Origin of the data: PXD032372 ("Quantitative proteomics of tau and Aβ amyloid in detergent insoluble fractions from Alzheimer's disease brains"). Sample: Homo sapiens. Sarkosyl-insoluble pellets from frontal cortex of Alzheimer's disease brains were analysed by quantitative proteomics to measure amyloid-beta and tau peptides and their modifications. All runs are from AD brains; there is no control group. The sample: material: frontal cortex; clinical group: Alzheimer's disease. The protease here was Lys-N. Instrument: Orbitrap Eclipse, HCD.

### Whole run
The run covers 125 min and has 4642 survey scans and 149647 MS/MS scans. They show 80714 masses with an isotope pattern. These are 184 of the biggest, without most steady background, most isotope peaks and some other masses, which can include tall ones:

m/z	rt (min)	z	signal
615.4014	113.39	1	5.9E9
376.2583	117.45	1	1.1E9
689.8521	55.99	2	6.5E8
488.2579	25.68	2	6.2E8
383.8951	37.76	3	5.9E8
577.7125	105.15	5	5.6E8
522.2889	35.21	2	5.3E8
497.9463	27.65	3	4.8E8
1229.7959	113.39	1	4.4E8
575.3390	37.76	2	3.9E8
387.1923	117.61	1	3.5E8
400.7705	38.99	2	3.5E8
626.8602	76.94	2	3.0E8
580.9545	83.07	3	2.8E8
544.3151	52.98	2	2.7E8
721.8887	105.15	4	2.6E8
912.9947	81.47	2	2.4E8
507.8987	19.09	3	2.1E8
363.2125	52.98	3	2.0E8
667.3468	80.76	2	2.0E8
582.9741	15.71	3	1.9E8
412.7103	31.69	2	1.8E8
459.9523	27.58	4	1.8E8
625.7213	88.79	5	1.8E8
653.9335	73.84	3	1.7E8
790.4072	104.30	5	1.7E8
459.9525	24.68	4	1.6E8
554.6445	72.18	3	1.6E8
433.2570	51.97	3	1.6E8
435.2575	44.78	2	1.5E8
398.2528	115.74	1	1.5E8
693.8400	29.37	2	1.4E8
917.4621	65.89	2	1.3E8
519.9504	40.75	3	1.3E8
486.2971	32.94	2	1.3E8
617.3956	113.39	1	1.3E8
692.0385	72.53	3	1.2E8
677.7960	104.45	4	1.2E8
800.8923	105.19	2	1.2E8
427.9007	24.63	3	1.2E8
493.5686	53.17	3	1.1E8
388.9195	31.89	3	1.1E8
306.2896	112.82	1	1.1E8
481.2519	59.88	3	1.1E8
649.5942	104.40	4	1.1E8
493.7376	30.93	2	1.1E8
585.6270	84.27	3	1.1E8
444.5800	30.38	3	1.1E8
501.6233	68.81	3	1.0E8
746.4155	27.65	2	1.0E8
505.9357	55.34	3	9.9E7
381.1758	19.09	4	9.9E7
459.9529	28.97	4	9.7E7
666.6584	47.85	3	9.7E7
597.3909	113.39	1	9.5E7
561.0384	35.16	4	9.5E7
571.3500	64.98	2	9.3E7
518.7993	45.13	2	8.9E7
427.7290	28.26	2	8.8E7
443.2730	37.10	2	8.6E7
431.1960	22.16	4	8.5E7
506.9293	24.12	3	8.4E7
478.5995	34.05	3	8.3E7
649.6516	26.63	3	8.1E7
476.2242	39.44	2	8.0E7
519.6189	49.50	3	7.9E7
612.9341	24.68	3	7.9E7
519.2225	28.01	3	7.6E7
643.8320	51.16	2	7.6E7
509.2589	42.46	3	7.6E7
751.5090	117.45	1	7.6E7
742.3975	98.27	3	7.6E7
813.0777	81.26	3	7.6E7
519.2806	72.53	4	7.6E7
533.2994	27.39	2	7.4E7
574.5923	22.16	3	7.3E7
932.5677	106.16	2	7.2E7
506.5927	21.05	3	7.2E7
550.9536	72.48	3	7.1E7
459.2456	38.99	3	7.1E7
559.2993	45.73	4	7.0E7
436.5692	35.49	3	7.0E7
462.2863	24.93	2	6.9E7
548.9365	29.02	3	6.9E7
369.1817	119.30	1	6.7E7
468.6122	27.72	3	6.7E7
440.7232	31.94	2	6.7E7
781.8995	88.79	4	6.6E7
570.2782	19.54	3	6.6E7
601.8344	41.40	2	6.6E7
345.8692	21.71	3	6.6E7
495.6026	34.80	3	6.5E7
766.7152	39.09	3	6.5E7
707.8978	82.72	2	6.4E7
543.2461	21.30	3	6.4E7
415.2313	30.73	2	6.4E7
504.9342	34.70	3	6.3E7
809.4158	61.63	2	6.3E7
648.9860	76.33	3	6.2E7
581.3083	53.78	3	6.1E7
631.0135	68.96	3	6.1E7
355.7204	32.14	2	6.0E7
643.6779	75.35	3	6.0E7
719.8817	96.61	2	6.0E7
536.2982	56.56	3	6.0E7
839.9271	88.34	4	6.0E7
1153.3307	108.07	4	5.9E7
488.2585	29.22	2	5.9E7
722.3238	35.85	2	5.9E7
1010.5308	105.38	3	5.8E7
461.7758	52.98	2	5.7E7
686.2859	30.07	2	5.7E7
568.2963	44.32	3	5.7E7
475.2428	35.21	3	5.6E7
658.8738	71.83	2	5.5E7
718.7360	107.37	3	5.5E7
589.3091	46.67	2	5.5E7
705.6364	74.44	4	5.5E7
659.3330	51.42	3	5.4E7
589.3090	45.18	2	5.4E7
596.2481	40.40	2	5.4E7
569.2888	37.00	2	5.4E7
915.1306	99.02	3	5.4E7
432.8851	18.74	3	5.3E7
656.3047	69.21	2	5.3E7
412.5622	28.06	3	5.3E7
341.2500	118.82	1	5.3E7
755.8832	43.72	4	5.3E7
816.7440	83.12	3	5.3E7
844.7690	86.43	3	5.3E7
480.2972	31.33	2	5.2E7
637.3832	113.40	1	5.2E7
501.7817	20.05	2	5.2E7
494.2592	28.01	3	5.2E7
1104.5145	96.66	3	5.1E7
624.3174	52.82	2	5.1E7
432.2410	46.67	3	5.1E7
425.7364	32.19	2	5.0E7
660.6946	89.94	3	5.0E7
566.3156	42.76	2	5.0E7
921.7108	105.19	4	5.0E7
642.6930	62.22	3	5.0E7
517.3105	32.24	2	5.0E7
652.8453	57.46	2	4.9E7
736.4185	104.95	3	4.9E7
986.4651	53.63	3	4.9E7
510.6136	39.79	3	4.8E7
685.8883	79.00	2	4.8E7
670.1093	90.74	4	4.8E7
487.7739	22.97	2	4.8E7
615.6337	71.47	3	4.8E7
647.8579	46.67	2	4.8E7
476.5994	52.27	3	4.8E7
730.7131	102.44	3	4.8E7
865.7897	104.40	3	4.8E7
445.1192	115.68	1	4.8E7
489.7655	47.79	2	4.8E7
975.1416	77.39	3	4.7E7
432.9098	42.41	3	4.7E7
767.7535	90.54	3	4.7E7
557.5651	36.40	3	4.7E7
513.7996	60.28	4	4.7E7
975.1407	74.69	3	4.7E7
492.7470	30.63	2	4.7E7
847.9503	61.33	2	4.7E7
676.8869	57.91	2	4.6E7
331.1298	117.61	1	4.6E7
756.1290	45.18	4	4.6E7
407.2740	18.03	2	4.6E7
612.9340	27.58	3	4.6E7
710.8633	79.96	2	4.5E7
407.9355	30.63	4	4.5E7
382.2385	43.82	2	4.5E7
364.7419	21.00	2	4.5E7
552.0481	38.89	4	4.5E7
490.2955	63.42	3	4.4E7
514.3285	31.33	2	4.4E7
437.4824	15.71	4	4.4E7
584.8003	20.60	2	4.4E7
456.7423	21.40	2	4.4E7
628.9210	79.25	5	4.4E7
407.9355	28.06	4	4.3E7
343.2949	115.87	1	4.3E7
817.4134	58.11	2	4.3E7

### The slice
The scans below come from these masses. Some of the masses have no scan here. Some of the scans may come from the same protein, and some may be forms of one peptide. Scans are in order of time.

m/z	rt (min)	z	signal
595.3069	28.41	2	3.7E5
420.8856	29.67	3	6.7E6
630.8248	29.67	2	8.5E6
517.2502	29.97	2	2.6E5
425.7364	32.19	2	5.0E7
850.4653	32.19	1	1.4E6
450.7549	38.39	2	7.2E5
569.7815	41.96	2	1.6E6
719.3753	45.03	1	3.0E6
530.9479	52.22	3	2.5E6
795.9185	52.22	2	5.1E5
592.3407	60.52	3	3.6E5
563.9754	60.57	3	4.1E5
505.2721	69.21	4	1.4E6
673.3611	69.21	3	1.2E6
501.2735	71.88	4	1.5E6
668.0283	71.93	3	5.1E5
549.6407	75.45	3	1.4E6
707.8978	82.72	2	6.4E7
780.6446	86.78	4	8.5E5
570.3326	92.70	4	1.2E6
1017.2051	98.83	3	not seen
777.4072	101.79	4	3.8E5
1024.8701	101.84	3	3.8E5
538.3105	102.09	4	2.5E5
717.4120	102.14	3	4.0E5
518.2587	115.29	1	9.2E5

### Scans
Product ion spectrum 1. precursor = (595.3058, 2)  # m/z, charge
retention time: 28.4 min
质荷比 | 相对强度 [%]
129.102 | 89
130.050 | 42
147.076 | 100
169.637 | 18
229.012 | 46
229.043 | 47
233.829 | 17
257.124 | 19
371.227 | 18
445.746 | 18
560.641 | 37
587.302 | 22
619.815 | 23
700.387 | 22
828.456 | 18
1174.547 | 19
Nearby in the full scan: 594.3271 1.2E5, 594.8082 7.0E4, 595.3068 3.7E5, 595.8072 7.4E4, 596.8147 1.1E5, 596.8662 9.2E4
Hits:
1. KEISELQSQQ, confident
Peak annotations:
y1-NH3 130.050
y1 147.076
y2-H2O 257.124
b3 371.227
b5 587.302
b6 700.387
b7 828.456

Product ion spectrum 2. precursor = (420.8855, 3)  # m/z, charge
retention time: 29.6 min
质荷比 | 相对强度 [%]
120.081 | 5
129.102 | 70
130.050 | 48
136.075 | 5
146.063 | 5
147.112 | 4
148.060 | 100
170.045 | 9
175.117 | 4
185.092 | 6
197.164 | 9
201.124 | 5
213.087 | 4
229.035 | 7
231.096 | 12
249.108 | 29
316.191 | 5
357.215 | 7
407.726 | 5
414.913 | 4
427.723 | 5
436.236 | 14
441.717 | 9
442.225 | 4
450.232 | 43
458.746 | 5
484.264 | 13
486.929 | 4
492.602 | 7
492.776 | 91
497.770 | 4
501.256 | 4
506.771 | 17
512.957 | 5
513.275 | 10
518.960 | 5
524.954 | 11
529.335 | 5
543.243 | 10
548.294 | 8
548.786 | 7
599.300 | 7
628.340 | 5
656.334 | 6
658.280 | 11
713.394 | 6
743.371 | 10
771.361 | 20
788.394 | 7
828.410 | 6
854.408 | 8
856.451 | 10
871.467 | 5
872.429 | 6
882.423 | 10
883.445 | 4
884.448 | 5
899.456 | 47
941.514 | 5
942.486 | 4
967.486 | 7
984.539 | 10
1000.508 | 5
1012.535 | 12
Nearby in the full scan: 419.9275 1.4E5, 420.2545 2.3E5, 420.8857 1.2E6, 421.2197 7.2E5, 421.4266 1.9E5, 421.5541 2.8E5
Hits:
1. KLDEREAGITE, fairly confident
Peak annotations:
y1-H2O 130.050
y1 148.060
y2-H2O 231.096
y2 249.108
b3 357.215
b8-NH3^2 441.717
b8^2 450.232
b9-H2O^2 497.770
b9^2 506.771
b10-H2O^2 548.294
b10-NH3^2 548.786
a8 871.467
b8-NH3 882.423
b8 899.456
a9 984.539
b9 1012.535

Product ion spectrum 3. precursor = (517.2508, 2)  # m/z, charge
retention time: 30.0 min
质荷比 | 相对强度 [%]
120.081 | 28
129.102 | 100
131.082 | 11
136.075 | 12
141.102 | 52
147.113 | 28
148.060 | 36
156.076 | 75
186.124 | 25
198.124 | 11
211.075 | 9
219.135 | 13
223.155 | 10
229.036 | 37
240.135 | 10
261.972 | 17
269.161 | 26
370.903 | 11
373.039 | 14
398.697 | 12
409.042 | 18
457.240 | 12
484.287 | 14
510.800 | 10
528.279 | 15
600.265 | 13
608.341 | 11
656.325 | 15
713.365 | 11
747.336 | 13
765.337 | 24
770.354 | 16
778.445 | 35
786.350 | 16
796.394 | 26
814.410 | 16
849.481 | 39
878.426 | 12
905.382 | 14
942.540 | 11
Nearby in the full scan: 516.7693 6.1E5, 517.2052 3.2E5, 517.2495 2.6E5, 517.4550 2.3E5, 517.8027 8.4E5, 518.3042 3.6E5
Hits:
1. KGTFTDDLH, confident
Peak annotations:
F immonium 120.081
y1 156.076
b2 186.124
y2 269.161
y5 600.265
y6 747.336
b7 765.337
b8 878.426
y8 905.382

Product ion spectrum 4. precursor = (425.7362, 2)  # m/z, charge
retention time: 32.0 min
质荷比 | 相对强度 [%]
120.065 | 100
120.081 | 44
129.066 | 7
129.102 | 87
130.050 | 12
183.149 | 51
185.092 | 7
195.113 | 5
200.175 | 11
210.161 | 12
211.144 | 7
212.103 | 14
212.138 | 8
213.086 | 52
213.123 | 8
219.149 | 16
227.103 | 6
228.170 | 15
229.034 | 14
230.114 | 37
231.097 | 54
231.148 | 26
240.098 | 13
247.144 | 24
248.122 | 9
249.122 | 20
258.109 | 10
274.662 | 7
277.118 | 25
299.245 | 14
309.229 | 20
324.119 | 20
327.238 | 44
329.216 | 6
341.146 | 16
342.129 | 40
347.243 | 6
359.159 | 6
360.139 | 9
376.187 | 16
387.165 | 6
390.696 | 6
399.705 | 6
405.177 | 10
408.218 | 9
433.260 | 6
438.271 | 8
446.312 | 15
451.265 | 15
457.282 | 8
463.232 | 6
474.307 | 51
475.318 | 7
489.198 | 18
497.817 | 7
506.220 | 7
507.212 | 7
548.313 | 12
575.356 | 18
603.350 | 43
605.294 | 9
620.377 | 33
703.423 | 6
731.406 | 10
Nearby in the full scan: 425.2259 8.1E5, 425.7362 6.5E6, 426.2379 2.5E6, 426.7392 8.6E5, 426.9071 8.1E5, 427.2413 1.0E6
Hits:
1. KVVFEQT, fairly confident
Peak annotations:
y1 120.065
F immonium 120.081
a2 200.175
b2-H2O 210.161
b2-NH3 211.144
internal-VF-CO 219.149
b2 228.170
y2-H2O 230.114
y2-NH3 231.097
internal-EQ-H2O 240.098
internal-VF 247.144
y2 248.122
internal-FE-CO 249.122
internal-EQ 258.109
internal-FE 277.118
a3 299.245
b3-H2O 309.229
b3 327.238
y3-H2O 359.159
y3-NH3 360.139
internal-VFE 376.187
internal-FEQ-H2O 387.165
internal-FEQ 405.177
a4 446.312
b4-NH3 457.282
b4 474.307
y4-H2O 506.220
y4-NH3 507.212
a5 575.356
b5 603.350
y5-H2O 605.294
b6 731.406

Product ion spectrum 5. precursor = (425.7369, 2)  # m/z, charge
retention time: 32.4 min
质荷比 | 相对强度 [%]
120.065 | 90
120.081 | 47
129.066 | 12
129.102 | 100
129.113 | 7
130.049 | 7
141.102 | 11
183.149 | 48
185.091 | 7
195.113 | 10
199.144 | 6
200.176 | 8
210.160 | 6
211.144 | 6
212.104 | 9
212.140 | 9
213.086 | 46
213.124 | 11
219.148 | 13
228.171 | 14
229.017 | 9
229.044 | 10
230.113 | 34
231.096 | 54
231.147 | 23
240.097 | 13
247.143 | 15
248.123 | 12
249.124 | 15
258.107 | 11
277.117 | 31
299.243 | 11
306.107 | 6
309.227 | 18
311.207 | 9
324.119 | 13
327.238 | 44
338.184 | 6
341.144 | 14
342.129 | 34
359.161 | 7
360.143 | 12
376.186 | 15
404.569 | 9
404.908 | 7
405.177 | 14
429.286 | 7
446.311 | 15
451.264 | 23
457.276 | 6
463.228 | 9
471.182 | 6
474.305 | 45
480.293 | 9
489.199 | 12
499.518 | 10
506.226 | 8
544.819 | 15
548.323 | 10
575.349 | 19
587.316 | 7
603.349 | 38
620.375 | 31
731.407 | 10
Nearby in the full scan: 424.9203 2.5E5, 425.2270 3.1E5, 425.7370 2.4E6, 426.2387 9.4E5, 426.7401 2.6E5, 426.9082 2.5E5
Same precursor as scan 4 and at about the same time. Recurring here: that scan's b2, b3, b4, b5, b6, y1 and y2.
Hits:
1. KVVFEQT, fairly confident
Peak annotations:
y1 120.065
F immonium 120.081
a2 200.176
b2-H2O 210.160
b2-NH3 211.144
b2 228.171
y2-H2O 230.113
y2-NH3 231.096
y2 248.123
a3 299.243
b3-H2O 309.227
b3 327.238
y3-NH3 360.143
internal-VFE 376.186
internal-FEQ 405.177
a4 446.311
b4-NH3 457.276
b4 474.305
y4-H2O 506.226
b5 603.349
b6 731.407

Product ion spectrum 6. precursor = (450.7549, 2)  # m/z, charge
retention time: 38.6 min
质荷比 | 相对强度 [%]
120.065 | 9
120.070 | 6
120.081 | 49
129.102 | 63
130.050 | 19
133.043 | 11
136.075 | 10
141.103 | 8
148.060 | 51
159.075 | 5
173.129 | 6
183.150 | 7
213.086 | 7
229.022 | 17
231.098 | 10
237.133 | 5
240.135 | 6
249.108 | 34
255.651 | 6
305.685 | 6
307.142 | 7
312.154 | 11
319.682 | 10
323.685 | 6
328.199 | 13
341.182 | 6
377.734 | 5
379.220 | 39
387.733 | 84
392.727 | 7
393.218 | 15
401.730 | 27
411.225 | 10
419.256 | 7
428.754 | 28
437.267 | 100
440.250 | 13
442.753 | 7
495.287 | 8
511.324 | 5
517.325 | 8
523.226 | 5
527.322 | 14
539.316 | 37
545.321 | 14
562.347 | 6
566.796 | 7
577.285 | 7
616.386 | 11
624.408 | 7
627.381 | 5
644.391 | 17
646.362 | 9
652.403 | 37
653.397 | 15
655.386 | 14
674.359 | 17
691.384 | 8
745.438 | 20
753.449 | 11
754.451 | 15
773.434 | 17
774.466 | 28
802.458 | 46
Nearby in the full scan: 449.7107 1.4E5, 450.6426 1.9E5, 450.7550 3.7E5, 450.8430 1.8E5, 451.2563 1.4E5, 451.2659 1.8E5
Hits:
1. KPDVVITE, confident
Peak annotations:
y1-H2O 130.050
y1 148.060
y2-H2O 231.098
y2 249.108
b3 341.182
b4 440.250
a5 511.324
b5 539.316
a6 624.408
b6 652.403
b7 753.449

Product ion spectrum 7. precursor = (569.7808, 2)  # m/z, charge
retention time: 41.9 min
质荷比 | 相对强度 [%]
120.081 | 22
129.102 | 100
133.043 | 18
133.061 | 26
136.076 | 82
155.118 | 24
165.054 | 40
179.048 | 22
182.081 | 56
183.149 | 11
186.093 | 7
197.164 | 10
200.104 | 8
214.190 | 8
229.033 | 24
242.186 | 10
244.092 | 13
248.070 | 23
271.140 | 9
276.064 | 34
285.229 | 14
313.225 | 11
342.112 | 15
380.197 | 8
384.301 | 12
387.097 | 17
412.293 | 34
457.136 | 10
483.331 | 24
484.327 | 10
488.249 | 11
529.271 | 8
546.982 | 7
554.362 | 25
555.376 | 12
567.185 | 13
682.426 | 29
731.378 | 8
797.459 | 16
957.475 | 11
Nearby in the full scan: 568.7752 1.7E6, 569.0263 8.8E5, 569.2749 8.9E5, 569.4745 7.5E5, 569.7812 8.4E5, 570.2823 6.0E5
Hits:
1. KIAVAAQN[Deamidated]C[Carbamidomethyl]Y, confident
Peak annotations:
C(cam) immonium 133.043
Y immonium 136.076
y1 182.081
internal-AQ 200.104
a2 214.190
b2 242.186
internal-QN[Deamidated] 244.092
internal-N[Deamidated]C[Carbamidomethyl]-CO 248.070
internal-AAQ 271.140
internal-N[Deamidated]C[Carbamidomethyl] 276.064
a3 285.229
b3 313.225
y2 342.112
b4 412.293
y3 457.136
b5 483.331
b6 554.362
y4-H2O 567.185
b7 682.426
b8 797.459
b9 957.475

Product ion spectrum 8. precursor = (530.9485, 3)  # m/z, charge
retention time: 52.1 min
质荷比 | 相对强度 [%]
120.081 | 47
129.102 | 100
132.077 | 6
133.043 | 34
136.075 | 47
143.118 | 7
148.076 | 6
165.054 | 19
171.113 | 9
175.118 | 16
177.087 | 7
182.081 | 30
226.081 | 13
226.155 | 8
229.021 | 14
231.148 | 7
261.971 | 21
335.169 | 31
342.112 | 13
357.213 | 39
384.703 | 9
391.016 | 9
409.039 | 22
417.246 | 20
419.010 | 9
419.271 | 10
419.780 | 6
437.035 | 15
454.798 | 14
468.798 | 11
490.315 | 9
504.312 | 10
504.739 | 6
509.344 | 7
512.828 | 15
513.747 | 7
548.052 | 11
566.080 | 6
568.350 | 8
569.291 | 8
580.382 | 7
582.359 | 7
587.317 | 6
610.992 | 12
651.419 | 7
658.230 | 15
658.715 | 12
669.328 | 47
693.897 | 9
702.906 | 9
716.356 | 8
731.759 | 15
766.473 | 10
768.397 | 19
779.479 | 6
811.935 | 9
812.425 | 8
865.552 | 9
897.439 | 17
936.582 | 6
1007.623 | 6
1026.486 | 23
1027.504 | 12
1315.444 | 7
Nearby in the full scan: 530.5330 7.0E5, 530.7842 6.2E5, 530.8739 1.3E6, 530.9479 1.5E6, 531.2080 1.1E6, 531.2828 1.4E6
Hits:
1. KLDPKIAVAAQNC[Carbamidomethyl]Y, confident
Peak annotations:
C(cam) immonium 133.043
Y immonium 136.075
y1 182.081
y2 342.112
b3 357.213
b9^2 468.798
b10^2 504.312
internal-PKIAV 509.344
b11^2 568.350
y10^2 569.291
internal-PKIAVA 580.382
b5 582.359
b7 766.473
b8 865.552
b9 936.582
b10 1007.623

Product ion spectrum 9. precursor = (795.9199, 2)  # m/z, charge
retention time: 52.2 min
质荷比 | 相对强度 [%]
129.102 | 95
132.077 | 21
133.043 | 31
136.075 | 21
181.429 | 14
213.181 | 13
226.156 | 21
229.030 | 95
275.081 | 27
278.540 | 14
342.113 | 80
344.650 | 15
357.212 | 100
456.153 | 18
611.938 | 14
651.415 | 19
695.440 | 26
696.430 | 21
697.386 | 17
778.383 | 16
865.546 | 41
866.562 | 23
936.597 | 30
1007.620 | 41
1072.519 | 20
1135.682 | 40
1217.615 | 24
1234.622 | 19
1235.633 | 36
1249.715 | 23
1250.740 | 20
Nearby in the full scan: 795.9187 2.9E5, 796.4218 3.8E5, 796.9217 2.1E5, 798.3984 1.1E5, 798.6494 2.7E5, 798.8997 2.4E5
The same neutral mass as scan 8, at another charge and at about the same time. The peaks in common include that scan's b3, b8, b9, b10 and y2.
Hits:
1. KLDPKIAVAAQNC[Carbamidomethyl]Y, confident
Peak annotations:
C(cam) immonium 133.043
Y immonium 136.075
internal-PK 226.156
internal-NC[Carbamidomethyl] 275.081
y2 342.113
b3 357.212
y3 456.153
b6 695.440
b8 865.546
b9 936.597
b10 1007.620
b11 1135.682
y11 1234.622
b12 1249.715

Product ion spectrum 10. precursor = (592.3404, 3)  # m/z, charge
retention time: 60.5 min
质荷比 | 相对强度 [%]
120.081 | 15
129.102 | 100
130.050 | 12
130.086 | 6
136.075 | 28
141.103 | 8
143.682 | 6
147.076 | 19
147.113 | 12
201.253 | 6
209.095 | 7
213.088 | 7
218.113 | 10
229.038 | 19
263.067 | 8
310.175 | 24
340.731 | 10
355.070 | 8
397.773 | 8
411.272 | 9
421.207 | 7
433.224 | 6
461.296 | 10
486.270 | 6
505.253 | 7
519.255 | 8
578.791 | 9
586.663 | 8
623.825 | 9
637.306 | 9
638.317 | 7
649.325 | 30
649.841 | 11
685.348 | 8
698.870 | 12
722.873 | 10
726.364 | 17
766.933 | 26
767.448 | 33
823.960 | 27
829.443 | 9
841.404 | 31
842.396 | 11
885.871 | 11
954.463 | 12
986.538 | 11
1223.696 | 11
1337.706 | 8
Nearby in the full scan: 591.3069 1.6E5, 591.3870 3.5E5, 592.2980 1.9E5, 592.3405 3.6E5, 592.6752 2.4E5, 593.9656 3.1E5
Hits:
1. KNPRIVLLDSSLEYK, confident
Peak annotations:
y1-H2O 129.102
y1-NH3 130.086
Y immonium 136.075
y2-NH3^2 147.076
y1 147.113
y2 310.175
b7^2 411.272
y7^2 421.207
p-NH3^3 586.663
y6 726.364
y13^2 766.933
y14^2 823.960
y7 841.404
y8 954.463
b11 1223.696

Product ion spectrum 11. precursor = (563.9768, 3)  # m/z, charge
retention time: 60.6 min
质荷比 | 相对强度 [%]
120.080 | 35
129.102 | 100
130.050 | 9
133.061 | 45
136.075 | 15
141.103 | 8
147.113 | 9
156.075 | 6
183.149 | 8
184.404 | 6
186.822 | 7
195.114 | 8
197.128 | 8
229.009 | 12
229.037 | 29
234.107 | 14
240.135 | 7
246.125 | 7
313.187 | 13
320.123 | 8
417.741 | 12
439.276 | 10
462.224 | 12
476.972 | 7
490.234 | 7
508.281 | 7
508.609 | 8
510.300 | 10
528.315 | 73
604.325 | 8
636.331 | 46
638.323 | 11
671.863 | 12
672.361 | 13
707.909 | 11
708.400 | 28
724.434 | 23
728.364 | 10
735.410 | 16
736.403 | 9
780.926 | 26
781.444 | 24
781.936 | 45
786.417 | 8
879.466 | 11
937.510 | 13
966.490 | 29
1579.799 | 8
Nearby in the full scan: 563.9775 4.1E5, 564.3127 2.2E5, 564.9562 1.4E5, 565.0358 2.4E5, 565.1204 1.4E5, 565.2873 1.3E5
Hits:
1. KQASLPVSGSVAGDFVK, confident
Peak annotations:
b2-H2O^2 120.080
y1-H2O 129.102
y1 147.113
y3^2 197.128
b2-NH3 240.135
y4-NH3^2 246.125
b6^2 313.187
internal-GDF 320.123
y4 508.281
b5-H2O 510.300
b5 528.315
y6 636.331
b7 724.434
y7 735.410
y9 879.466
b10-H2O 937.510
y10 966.490

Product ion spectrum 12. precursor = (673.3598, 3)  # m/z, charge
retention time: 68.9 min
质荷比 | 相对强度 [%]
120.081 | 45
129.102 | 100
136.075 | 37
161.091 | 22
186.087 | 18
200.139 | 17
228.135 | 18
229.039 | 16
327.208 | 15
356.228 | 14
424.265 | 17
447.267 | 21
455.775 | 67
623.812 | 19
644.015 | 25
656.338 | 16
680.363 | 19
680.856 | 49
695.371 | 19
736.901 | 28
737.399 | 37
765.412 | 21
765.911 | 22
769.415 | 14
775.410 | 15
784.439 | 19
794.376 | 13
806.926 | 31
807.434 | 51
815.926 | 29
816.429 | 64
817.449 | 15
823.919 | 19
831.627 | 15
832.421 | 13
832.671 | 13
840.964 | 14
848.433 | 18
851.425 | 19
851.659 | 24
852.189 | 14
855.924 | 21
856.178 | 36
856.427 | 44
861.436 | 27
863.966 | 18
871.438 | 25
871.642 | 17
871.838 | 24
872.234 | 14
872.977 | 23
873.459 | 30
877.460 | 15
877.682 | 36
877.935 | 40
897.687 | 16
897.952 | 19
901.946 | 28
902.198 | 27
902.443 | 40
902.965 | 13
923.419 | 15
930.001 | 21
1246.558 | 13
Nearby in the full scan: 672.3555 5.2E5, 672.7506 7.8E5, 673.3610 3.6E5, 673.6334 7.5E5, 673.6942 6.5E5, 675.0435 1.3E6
Hits:
1. KM[Oxidation]N[Deamidated]GRKQSLGELIGTLNAA, leaning
2. KM[Oxidation]NGRKQ[Deamidated]SLGELIGTLNAA, doubtful
Too few site-determining ions to place the modification firmly.
Peak annotations, assuming the first:
y2 161.091
b11^2 623.812
b12^2 680.363
b13^2 736.901
b13^2 M+1 737.399
b14^2 765.412
b14^2 M+1 765.911
b15-H2O^2 806.926
b15-NH3^2 807.434
b15^2 815.926
b16-NH3^2 863.966

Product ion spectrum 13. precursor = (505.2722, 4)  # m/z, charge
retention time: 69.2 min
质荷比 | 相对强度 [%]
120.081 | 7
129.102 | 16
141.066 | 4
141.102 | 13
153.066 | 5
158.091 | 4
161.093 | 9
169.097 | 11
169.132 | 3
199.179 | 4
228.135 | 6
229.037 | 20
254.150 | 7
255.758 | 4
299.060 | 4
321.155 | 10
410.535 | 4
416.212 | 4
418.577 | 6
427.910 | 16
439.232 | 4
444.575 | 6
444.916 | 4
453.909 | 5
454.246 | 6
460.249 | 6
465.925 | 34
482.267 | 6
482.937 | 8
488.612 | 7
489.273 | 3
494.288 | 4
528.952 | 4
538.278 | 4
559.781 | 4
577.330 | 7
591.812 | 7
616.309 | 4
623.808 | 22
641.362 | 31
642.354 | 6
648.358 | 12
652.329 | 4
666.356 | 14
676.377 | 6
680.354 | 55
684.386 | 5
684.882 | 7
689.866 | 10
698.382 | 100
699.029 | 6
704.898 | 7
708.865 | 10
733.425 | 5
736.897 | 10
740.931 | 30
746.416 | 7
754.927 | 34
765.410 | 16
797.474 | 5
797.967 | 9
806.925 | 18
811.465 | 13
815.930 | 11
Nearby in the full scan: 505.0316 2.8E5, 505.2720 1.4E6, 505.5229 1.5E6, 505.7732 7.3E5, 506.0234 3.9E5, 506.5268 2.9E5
Hits:
1. KM[Oxidation]N[Deamidated]GRKQSLGELIGTLNAA, leaning
Peak annotations:
y2 161.093
b11^3 416.212
b12^3 453.909
b12^3 M+1 454.246
y5 489.273
b11^2 623.808
y7-H2O 641.362
y7-NH3 642.354
b12^2 680.354
b13^2 736.897
b14^2 765.410
b15-H2O^2 806.925
b15^2 815.930

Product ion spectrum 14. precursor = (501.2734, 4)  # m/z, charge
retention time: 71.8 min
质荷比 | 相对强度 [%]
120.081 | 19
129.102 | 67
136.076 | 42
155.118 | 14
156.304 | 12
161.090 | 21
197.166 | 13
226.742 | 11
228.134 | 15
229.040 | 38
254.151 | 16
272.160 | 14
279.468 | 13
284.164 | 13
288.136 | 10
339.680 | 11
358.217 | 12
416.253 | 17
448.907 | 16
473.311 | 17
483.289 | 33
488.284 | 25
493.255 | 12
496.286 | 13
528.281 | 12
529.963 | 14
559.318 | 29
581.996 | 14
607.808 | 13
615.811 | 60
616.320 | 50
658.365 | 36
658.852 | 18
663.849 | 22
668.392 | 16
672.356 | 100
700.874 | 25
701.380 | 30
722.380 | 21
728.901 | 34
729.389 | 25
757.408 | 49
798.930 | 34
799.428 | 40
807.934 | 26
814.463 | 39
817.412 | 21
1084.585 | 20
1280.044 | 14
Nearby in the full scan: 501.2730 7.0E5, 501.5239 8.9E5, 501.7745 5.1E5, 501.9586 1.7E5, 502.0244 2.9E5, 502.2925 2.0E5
Hits:
1. KMN[Deamidated]GRKQSLGELIGTLNAA, leaning
Peak annotations:
y2 161.090
internal-IGT 272.160
y6-H2O 528.281
b11^2 615.811
b12-NH3^2 663.849
b12^2 672.356
b13^2 728.901
b14^2 757.408
b15-H2O^2 798.930
b15-NH3^2 799.428
b15^2 807.934
y16^2 814.463

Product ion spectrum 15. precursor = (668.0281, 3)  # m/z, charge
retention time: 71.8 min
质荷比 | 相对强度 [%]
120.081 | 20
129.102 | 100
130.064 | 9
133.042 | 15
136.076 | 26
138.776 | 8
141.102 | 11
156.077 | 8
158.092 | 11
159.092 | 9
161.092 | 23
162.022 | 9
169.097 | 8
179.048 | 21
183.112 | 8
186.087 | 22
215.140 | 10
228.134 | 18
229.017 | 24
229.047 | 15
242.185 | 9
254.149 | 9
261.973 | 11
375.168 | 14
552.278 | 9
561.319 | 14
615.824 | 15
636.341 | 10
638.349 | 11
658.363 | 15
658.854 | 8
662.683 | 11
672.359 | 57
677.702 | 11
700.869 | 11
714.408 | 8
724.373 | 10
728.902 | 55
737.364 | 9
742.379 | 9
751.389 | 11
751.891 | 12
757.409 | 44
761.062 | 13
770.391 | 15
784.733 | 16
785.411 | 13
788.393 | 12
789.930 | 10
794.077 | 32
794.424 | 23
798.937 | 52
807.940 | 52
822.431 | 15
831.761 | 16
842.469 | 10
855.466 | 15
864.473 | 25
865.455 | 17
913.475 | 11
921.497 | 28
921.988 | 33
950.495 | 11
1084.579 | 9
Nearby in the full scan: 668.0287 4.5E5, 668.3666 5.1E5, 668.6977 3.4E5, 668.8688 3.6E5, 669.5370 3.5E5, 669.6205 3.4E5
Hits:
1. KMN[Deamidated]GRKQSLGELIGTLNAA, leaning
Peak annotations:
y2 161.092
b3 375.168
b11^2 615.824
b12^2 672.359
b13^2 728.902
b14^2 757.409
b15-H2O^2 798.937
b15^2 807.940
b16-H2O^2 855.466
b16^2 864.473
b8-H2O 913.475
b17^2 921.497

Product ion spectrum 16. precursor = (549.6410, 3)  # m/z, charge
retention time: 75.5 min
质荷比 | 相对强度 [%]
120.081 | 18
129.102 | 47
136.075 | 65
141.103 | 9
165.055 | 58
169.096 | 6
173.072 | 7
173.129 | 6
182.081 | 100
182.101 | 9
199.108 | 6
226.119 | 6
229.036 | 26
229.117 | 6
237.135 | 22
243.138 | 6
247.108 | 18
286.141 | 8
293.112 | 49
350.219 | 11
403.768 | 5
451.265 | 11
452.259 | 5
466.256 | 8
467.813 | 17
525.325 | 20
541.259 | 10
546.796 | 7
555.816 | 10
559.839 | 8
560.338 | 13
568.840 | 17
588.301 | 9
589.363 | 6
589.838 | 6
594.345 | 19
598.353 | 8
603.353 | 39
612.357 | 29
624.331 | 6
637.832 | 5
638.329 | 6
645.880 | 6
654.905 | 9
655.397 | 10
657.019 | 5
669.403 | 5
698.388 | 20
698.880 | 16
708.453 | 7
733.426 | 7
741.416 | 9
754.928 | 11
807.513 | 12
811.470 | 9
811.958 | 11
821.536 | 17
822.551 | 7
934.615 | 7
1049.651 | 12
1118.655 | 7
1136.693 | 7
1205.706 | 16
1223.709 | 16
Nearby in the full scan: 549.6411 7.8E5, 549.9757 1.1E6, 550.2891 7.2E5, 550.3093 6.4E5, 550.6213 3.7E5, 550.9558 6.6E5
Hits:
1. KNPRIVLLDSSLEY, confident
Peak annotations:
Y immonium 136.075
y1 182.081
b2-NH3 226.119
internal-LD 229.117
y2-H2O 293.112
b8^2 467.813
b9^2 525.325
b10-H2O^2 559.839
b10-NH3^2 560.338
b10^2 568.840
b11-H2O^2 603.353
b11^2 612.357
b6 708.453
b13^2 733.426
b7 821.536
b8 934.615
b9 1049.651
b10-H2O 1118.655
b10 1136.693
b11-H2O 1205.706
b11 1223.709

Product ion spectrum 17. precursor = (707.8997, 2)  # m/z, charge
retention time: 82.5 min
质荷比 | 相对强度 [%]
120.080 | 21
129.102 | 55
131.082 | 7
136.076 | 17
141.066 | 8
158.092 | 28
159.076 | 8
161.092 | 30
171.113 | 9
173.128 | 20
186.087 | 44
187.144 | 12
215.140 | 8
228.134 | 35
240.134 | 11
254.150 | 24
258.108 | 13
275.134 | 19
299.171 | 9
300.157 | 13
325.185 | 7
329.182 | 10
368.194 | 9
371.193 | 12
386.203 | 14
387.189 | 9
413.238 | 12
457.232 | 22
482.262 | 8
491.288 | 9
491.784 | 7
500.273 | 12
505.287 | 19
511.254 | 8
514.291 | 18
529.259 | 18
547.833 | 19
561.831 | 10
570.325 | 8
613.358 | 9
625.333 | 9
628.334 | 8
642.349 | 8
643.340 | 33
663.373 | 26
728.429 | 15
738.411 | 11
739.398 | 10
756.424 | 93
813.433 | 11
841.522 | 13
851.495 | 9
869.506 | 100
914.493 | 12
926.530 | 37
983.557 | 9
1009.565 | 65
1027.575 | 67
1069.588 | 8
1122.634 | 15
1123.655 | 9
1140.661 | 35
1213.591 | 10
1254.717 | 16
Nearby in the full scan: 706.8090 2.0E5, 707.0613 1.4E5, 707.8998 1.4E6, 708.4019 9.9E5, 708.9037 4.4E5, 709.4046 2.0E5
Hits:
1. KQSLGELIGTLNAA, confident
Peak annotations:
internal-GT-CO 131.082
internal-GT-H2O 141.066
internal-NA-CO 158.092
internal-GT 159.076
y2 161.092
internal-LG 171.113
internal-NA 186.087
internal-TL-CO 187.144
internal-TL 215.140
internal-LN 228.134
b2-NH3 240.134
y3-NH3 258.108
y3 275.134
internal-LNA 299.171
internal-LGE 300.157
internal-QSL 329.182
y4-NH3 371.193
internal-QSLG 386.203
internal-SLGE 387.189
internal-LGEL 413.238
b10-H2O^2 505.287
y6-NH3 529.259
b11-H2O^2 561.831
b6-H2O 625.333
y7-NH3 642.349
b6 643.340
b13^2 663.373
a7 728.429
b7-H2O 738.411
b7-NH3 739.398
b7 756.424
b8-H2O 851.495
b8 869.506
b9 926.530
b10-H2O 1009.565
b10 1027.575
b11 1140.661

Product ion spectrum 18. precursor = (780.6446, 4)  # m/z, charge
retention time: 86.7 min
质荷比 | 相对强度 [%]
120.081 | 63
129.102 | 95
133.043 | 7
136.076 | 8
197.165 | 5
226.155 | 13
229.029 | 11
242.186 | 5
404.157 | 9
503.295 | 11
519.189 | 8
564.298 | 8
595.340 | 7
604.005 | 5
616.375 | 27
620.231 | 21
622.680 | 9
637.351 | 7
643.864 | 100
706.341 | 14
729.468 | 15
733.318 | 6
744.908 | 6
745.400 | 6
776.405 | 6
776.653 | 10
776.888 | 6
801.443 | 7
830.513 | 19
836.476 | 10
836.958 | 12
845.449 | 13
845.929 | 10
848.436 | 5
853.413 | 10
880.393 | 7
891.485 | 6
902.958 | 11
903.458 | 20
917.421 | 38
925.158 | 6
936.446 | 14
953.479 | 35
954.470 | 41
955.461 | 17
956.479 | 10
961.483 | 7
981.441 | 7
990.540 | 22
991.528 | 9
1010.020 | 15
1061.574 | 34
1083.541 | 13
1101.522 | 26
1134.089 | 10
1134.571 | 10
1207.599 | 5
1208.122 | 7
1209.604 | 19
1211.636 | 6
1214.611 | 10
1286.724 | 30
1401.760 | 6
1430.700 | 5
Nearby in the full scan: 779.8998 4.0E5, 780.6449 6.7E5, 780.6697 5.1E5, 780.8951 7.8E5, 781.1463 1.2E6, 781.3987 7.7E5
Hits:
1. KIGDEYFTFITDC[Carbamidomethyl]KDPKAC[Carbamidomethyl]TILLRGAS, confident
Peak annotations:
F immonium 120.081
C(cam) immonium 133.043
Y immonium 136.076
internal-PK 226.155
b2 242.186
internal-DC[Carbamidomethyl]K 404.157
y5 503.295
internal-DC[Carbamidomethyl]KD 519.189
y11^2 595.340
y6 616.375
y12^2 643.864
b6 706.341
y7 729.468
y8 830.513
y15^2 845.449
b7 853.413
y16^2 902.958
y16^2 M+1 903.458
b15^2 917.421
b8-H2O 936.446
y17^2 953.479
b8 954.470
y9 990.540
y18^2 1010.020
y10 1061.574
y19^2 1083.541
b9 1101.522
y20^2 1134.089
y21^2 1207.599
b10 1214.611
y12 1286.724
y13 1401.760
b12 1430.700

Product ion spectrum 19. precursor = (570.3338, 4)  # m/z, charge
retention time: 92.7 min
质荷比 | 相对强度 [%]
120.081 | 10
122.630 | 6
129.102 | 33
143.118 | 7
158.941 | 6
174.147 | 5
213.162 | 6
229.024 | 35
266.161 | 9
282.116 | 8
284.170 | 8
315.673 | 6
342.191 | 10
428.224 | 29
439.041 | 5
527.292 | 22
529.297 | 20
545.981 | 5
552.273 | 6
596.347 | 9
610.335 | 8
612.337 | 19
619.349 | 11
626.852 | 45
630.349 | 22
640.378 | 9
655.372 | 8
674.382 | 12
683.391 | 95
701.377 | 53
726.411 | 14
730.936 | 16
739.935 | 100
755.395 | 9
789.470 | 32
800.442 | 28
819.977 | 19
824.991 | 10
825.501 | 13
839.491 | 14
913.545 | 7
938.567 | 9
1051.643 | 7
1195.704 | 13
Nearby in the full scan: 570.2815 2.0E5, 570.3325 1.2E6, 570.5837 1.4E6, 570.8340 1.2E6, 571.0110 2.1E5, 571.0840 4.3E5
Hits:
1. KTAVETAVLLLRIDDIVSGHK, confident
Peak annotations:
y1-H2O 129.102
y2-H2O 266.161
internal-SGH 282.116
y2 284.170
b6^2 315.673
b7-H2O^2 342.191
y4 428.224
y5 527.292
b5 529.297
b6-H2O 612.337
y11^2 626.852
b6 630.349
y6 640.378
y12-H2O^2 674.382
y12^2 683.391
b7 701.377
y13-H2O^2 730.936
y13^2 739.935
y7 755.395
y14^2 789.470
b8 800.442
b15^2 819.977
y15^2 824.991
b9 913.545

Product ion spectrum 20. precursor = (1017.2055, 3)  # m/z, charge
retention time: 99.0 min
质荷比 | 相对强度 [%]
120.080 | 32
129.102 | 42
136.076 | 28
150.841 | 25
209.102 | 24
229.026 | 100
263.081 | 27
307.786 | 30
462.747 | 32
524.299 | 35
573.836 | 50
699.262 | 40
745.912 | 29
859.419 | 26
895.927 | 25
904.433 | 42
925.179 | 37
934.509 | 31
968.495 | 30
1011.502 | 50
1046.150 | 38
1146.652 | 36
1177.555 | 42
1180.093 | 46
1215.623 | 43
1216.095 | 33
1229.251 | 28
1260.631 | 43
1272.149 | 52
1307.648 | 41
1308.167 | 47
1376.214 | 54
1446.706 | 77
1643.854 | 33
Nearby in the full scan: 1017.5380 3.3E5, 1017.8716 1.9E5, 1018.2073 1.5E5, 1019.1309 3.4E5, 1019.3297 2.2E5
Hits:
1. KVAHALAEGLGVIAC[Carbamidomethyl]IGEKLDEREAGITE, fairly confident
Peak annotations:
internal-AH 209.102
b11^2 524.299
b12^2 573.836
b15^2 745.912
y16^2 895.927
y8 904.433
b12 1146.652
y22^2 1180.093
y23^2 1215.623
y11 1260.631
y24^2 1272.149
y25^2 1307.648
y26^2 1376.214
y13 1446.706

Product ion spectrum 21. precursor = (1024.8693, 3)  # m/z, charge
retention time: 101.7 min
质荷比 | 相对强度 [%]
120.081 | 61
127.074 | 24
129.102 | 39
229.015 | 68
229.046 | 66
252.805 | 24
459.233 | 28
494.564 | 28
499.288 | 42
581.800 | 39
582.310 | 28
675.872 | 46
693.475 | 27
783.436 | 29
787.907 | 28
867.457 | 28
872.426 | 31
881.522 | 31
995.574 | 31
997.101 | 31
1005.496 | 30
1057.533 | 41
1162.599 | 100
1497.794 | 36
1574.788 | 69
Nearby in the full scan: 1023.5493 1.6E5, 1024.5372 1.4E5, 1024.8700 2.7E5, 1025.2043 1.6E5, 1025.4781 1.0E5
Hits:
1. KLAADPSVVNLGQGFPDISPPTYVKEELS with an M+1 precursor, tentative
Peak annotations:
F immonium 120.081
b5 499.288
y10^2 581.800
b14^2 675.872
y14^2 787.907
y7 867.457
b9 881.522
y10 1162.599
b15 1497.794
y14 1574.788

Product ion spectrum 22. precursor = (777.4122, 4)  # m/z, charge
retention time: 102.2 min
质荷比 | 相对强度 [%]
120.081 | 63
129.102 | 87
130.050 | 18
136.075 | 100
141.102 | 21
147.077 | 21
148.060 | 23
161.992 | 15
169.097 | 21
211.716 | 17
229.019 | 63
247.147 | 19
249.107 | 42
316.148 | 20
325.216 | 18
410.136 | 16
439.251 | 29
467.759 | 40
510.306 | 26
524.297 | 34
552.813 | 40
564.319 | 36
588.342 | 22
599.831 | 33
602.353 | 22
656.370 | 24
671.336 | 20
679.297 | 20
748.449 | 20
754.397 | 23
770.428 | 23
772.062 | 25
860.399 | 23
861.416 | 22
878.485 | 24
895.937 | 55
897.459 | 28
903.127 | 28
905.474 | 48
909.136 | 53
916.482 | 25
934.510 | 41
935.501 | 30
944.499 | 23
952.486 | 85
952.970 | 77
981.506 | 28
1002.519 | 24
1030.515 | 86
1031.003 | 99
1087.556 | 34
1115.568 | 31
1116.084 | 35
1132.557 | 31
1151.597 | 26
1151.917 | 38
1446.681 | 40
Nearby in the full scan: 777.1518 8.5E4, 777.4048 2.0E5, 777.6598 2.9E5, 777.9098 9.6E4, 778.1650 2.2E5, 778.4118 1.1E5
Hits:
1. KVAH[Carbamidomethyl]ALAEGLGVIAC[Carbamidomethyl]IGEKLDEREAGITE, tentative
2. [Carbamidomethyl]-KVAHALAEGLGVIAC[Carbamidomethyl]IGEKLDEREAGITE, doubtful
Too few site-determining ions to place the modification firmly.
Peak annotations, assuming the first:
y1-H2O 130.050
b3-H2O^2 141.102
y1 148.060
b4^2 247.147
y2 249.107
b8^2 439.251
b9^2 467.759
b10^2 524.297
b11^2 552.813
b5 564.319
b12^2 602.353
b7 748.449
y15^2 860.399
y16^2 895.937
b9-H2O 916.482
b9 934.510
y17^2 952.486
y19^2 1030.515
y21^2 1115.568
y10 1132.557
y13 1446.681

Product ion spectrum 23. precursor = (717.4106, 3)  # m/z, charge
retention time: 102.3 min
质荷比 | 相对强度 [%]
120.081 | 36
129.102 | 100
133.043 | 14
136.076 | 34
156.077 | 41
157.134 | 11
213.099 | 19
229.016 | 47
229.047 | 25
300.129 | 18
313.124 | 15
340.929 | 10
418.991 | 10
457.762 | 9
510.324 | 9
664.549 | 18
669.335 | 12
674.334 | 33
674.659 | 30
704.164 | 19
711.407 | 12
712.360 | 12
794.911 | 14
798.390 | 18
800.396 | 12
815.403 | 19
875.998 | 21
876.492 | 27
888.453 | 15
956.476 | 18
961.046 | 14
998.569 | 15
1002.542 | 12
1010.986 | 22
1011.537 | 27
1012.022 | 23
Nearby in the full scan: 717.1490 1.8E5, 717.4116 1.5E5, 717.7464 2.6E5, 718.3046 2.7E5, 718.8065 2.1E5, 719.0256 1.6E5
Hits:
1. KTAVETAVLLLRIDDIVSGH, fairly confident
Peak annotations:
y1 156.077
y2 213.099
y3 300.129
p-H2O^3 711.407
y16^2 875.998
y18^2 961.046
y19-H2O^2 1002.542
y9 1011.537

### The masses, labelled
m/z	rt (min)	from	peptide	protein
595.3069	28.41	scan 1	KEISELQSQQ	WNK2
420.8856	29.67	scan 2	KLDEREAGITE	TPI1
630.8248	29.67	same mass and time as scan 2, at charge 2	KLDEREAGITE	TPI1
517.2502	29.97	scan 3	KGTFTDDLH	WNK2 (or a close relative)
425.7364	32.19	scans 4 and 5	KVVFEQT	TPI1
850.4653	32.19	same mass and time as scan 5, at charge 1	KVVFEQT	TPI1
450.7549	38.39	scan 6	KPDVVITE	CCT3
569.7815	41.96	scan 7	KIAVAAQN[Deamidated]C[Carbamidomethyl]Y	TPI1
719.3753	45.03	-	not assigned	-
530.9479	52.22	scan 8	KLDPKIAVAAQNC[Carbamidomethyl]Y	TPI1
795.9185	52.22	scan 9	KLDPKIAVAAQNC[Carbamidomethyl]Y	TPI1
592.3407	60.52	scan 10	KNPRIVLLDSSLEYK	CCT3
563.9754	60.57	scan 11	KQASLPVSGSVAGDFVK	WNK2
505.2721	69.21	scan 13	KM[Oxidation]N[Deamidated]GRKQSLGELIGTLNAA (uncertain)	TPI1, if the peptide is right
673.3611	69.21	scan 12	KM[Oxidation]N[Deamidated]GRKQSLGELIGTLNAA (uncertain)	TPI1, if the peptide is right
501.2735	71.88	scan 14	KMN[Deamidated]GRKQSLGELIGTLNAA (uncertain)	TPI1, if the peptide is right
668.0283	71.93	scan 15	KMN[Deamidated]GRKQSLGELIGTLNAA (uncertain)	TPI1, if the peptide is right
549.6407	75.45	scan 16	KNPRIVLLDSSLEY	CCT3
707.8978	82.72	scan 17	KQSLGELIGTLNAA	TPI1
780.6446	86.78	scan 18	KIGDEYFTFITDC[Carbamidomethyl]KDPKAC[Carbamidomethyl]TILLRGAS	CCT3
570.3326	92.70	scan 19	KTAVETAVLLLRIDDIVSGHK	CCT3
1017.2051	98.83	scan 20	KVAHALAEGLGVIAC[Carbamidomethyl]IGEKLDEREAGITE	TPI1
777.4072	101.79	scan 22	KVAH[Carbamidomethyl]ALAEGLGVIAC[Carbamidomethyl]IGEKLDEREAGITE (only a guess)	TPI1, if the peptide is right
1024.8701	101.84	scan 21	KLAADPSVVNLGQGFPDISPPTYVKEELS with an M+1 precursor (uncertain)	KYAT3, if the peptide is right
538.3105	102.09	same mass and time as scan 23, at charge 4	KTAVETAVLLLRIDDIVSGH	CCT3
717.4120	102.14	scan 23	KTAVETAVLLLRIDDIVSGH	CCT3
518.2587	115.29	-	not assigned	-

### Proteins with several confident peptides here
- Scans 1, 3 and 11: 3 peptides of Serine/threonine-protein kinase WNK2 (WNK2, Q9Y3S1). These scans cover residues 1859-1875, 1943-1952 and 2155-2163 of its 2297 residues. 1 of the peptides could also come from a close relative.
- Scans 2, 4, 5, 7, 8, 9, 17 and 20: 6 peptides of Triosephosphate isomerase (TPI1, P60174). These scans cover residues 19-32, 55-68 and 113-148 of its 249 residues. Scans 12, 13, 14, 15 and 22 may belong here too.
- Scans 6, 10, 16, 18, 19 and 23: 6 peptides of T-complex protein 1 subunit gamma (CCT3, P49368). These scans cover residues 234-248, 286-293, 354-380 and 507-527 of its 545 residues.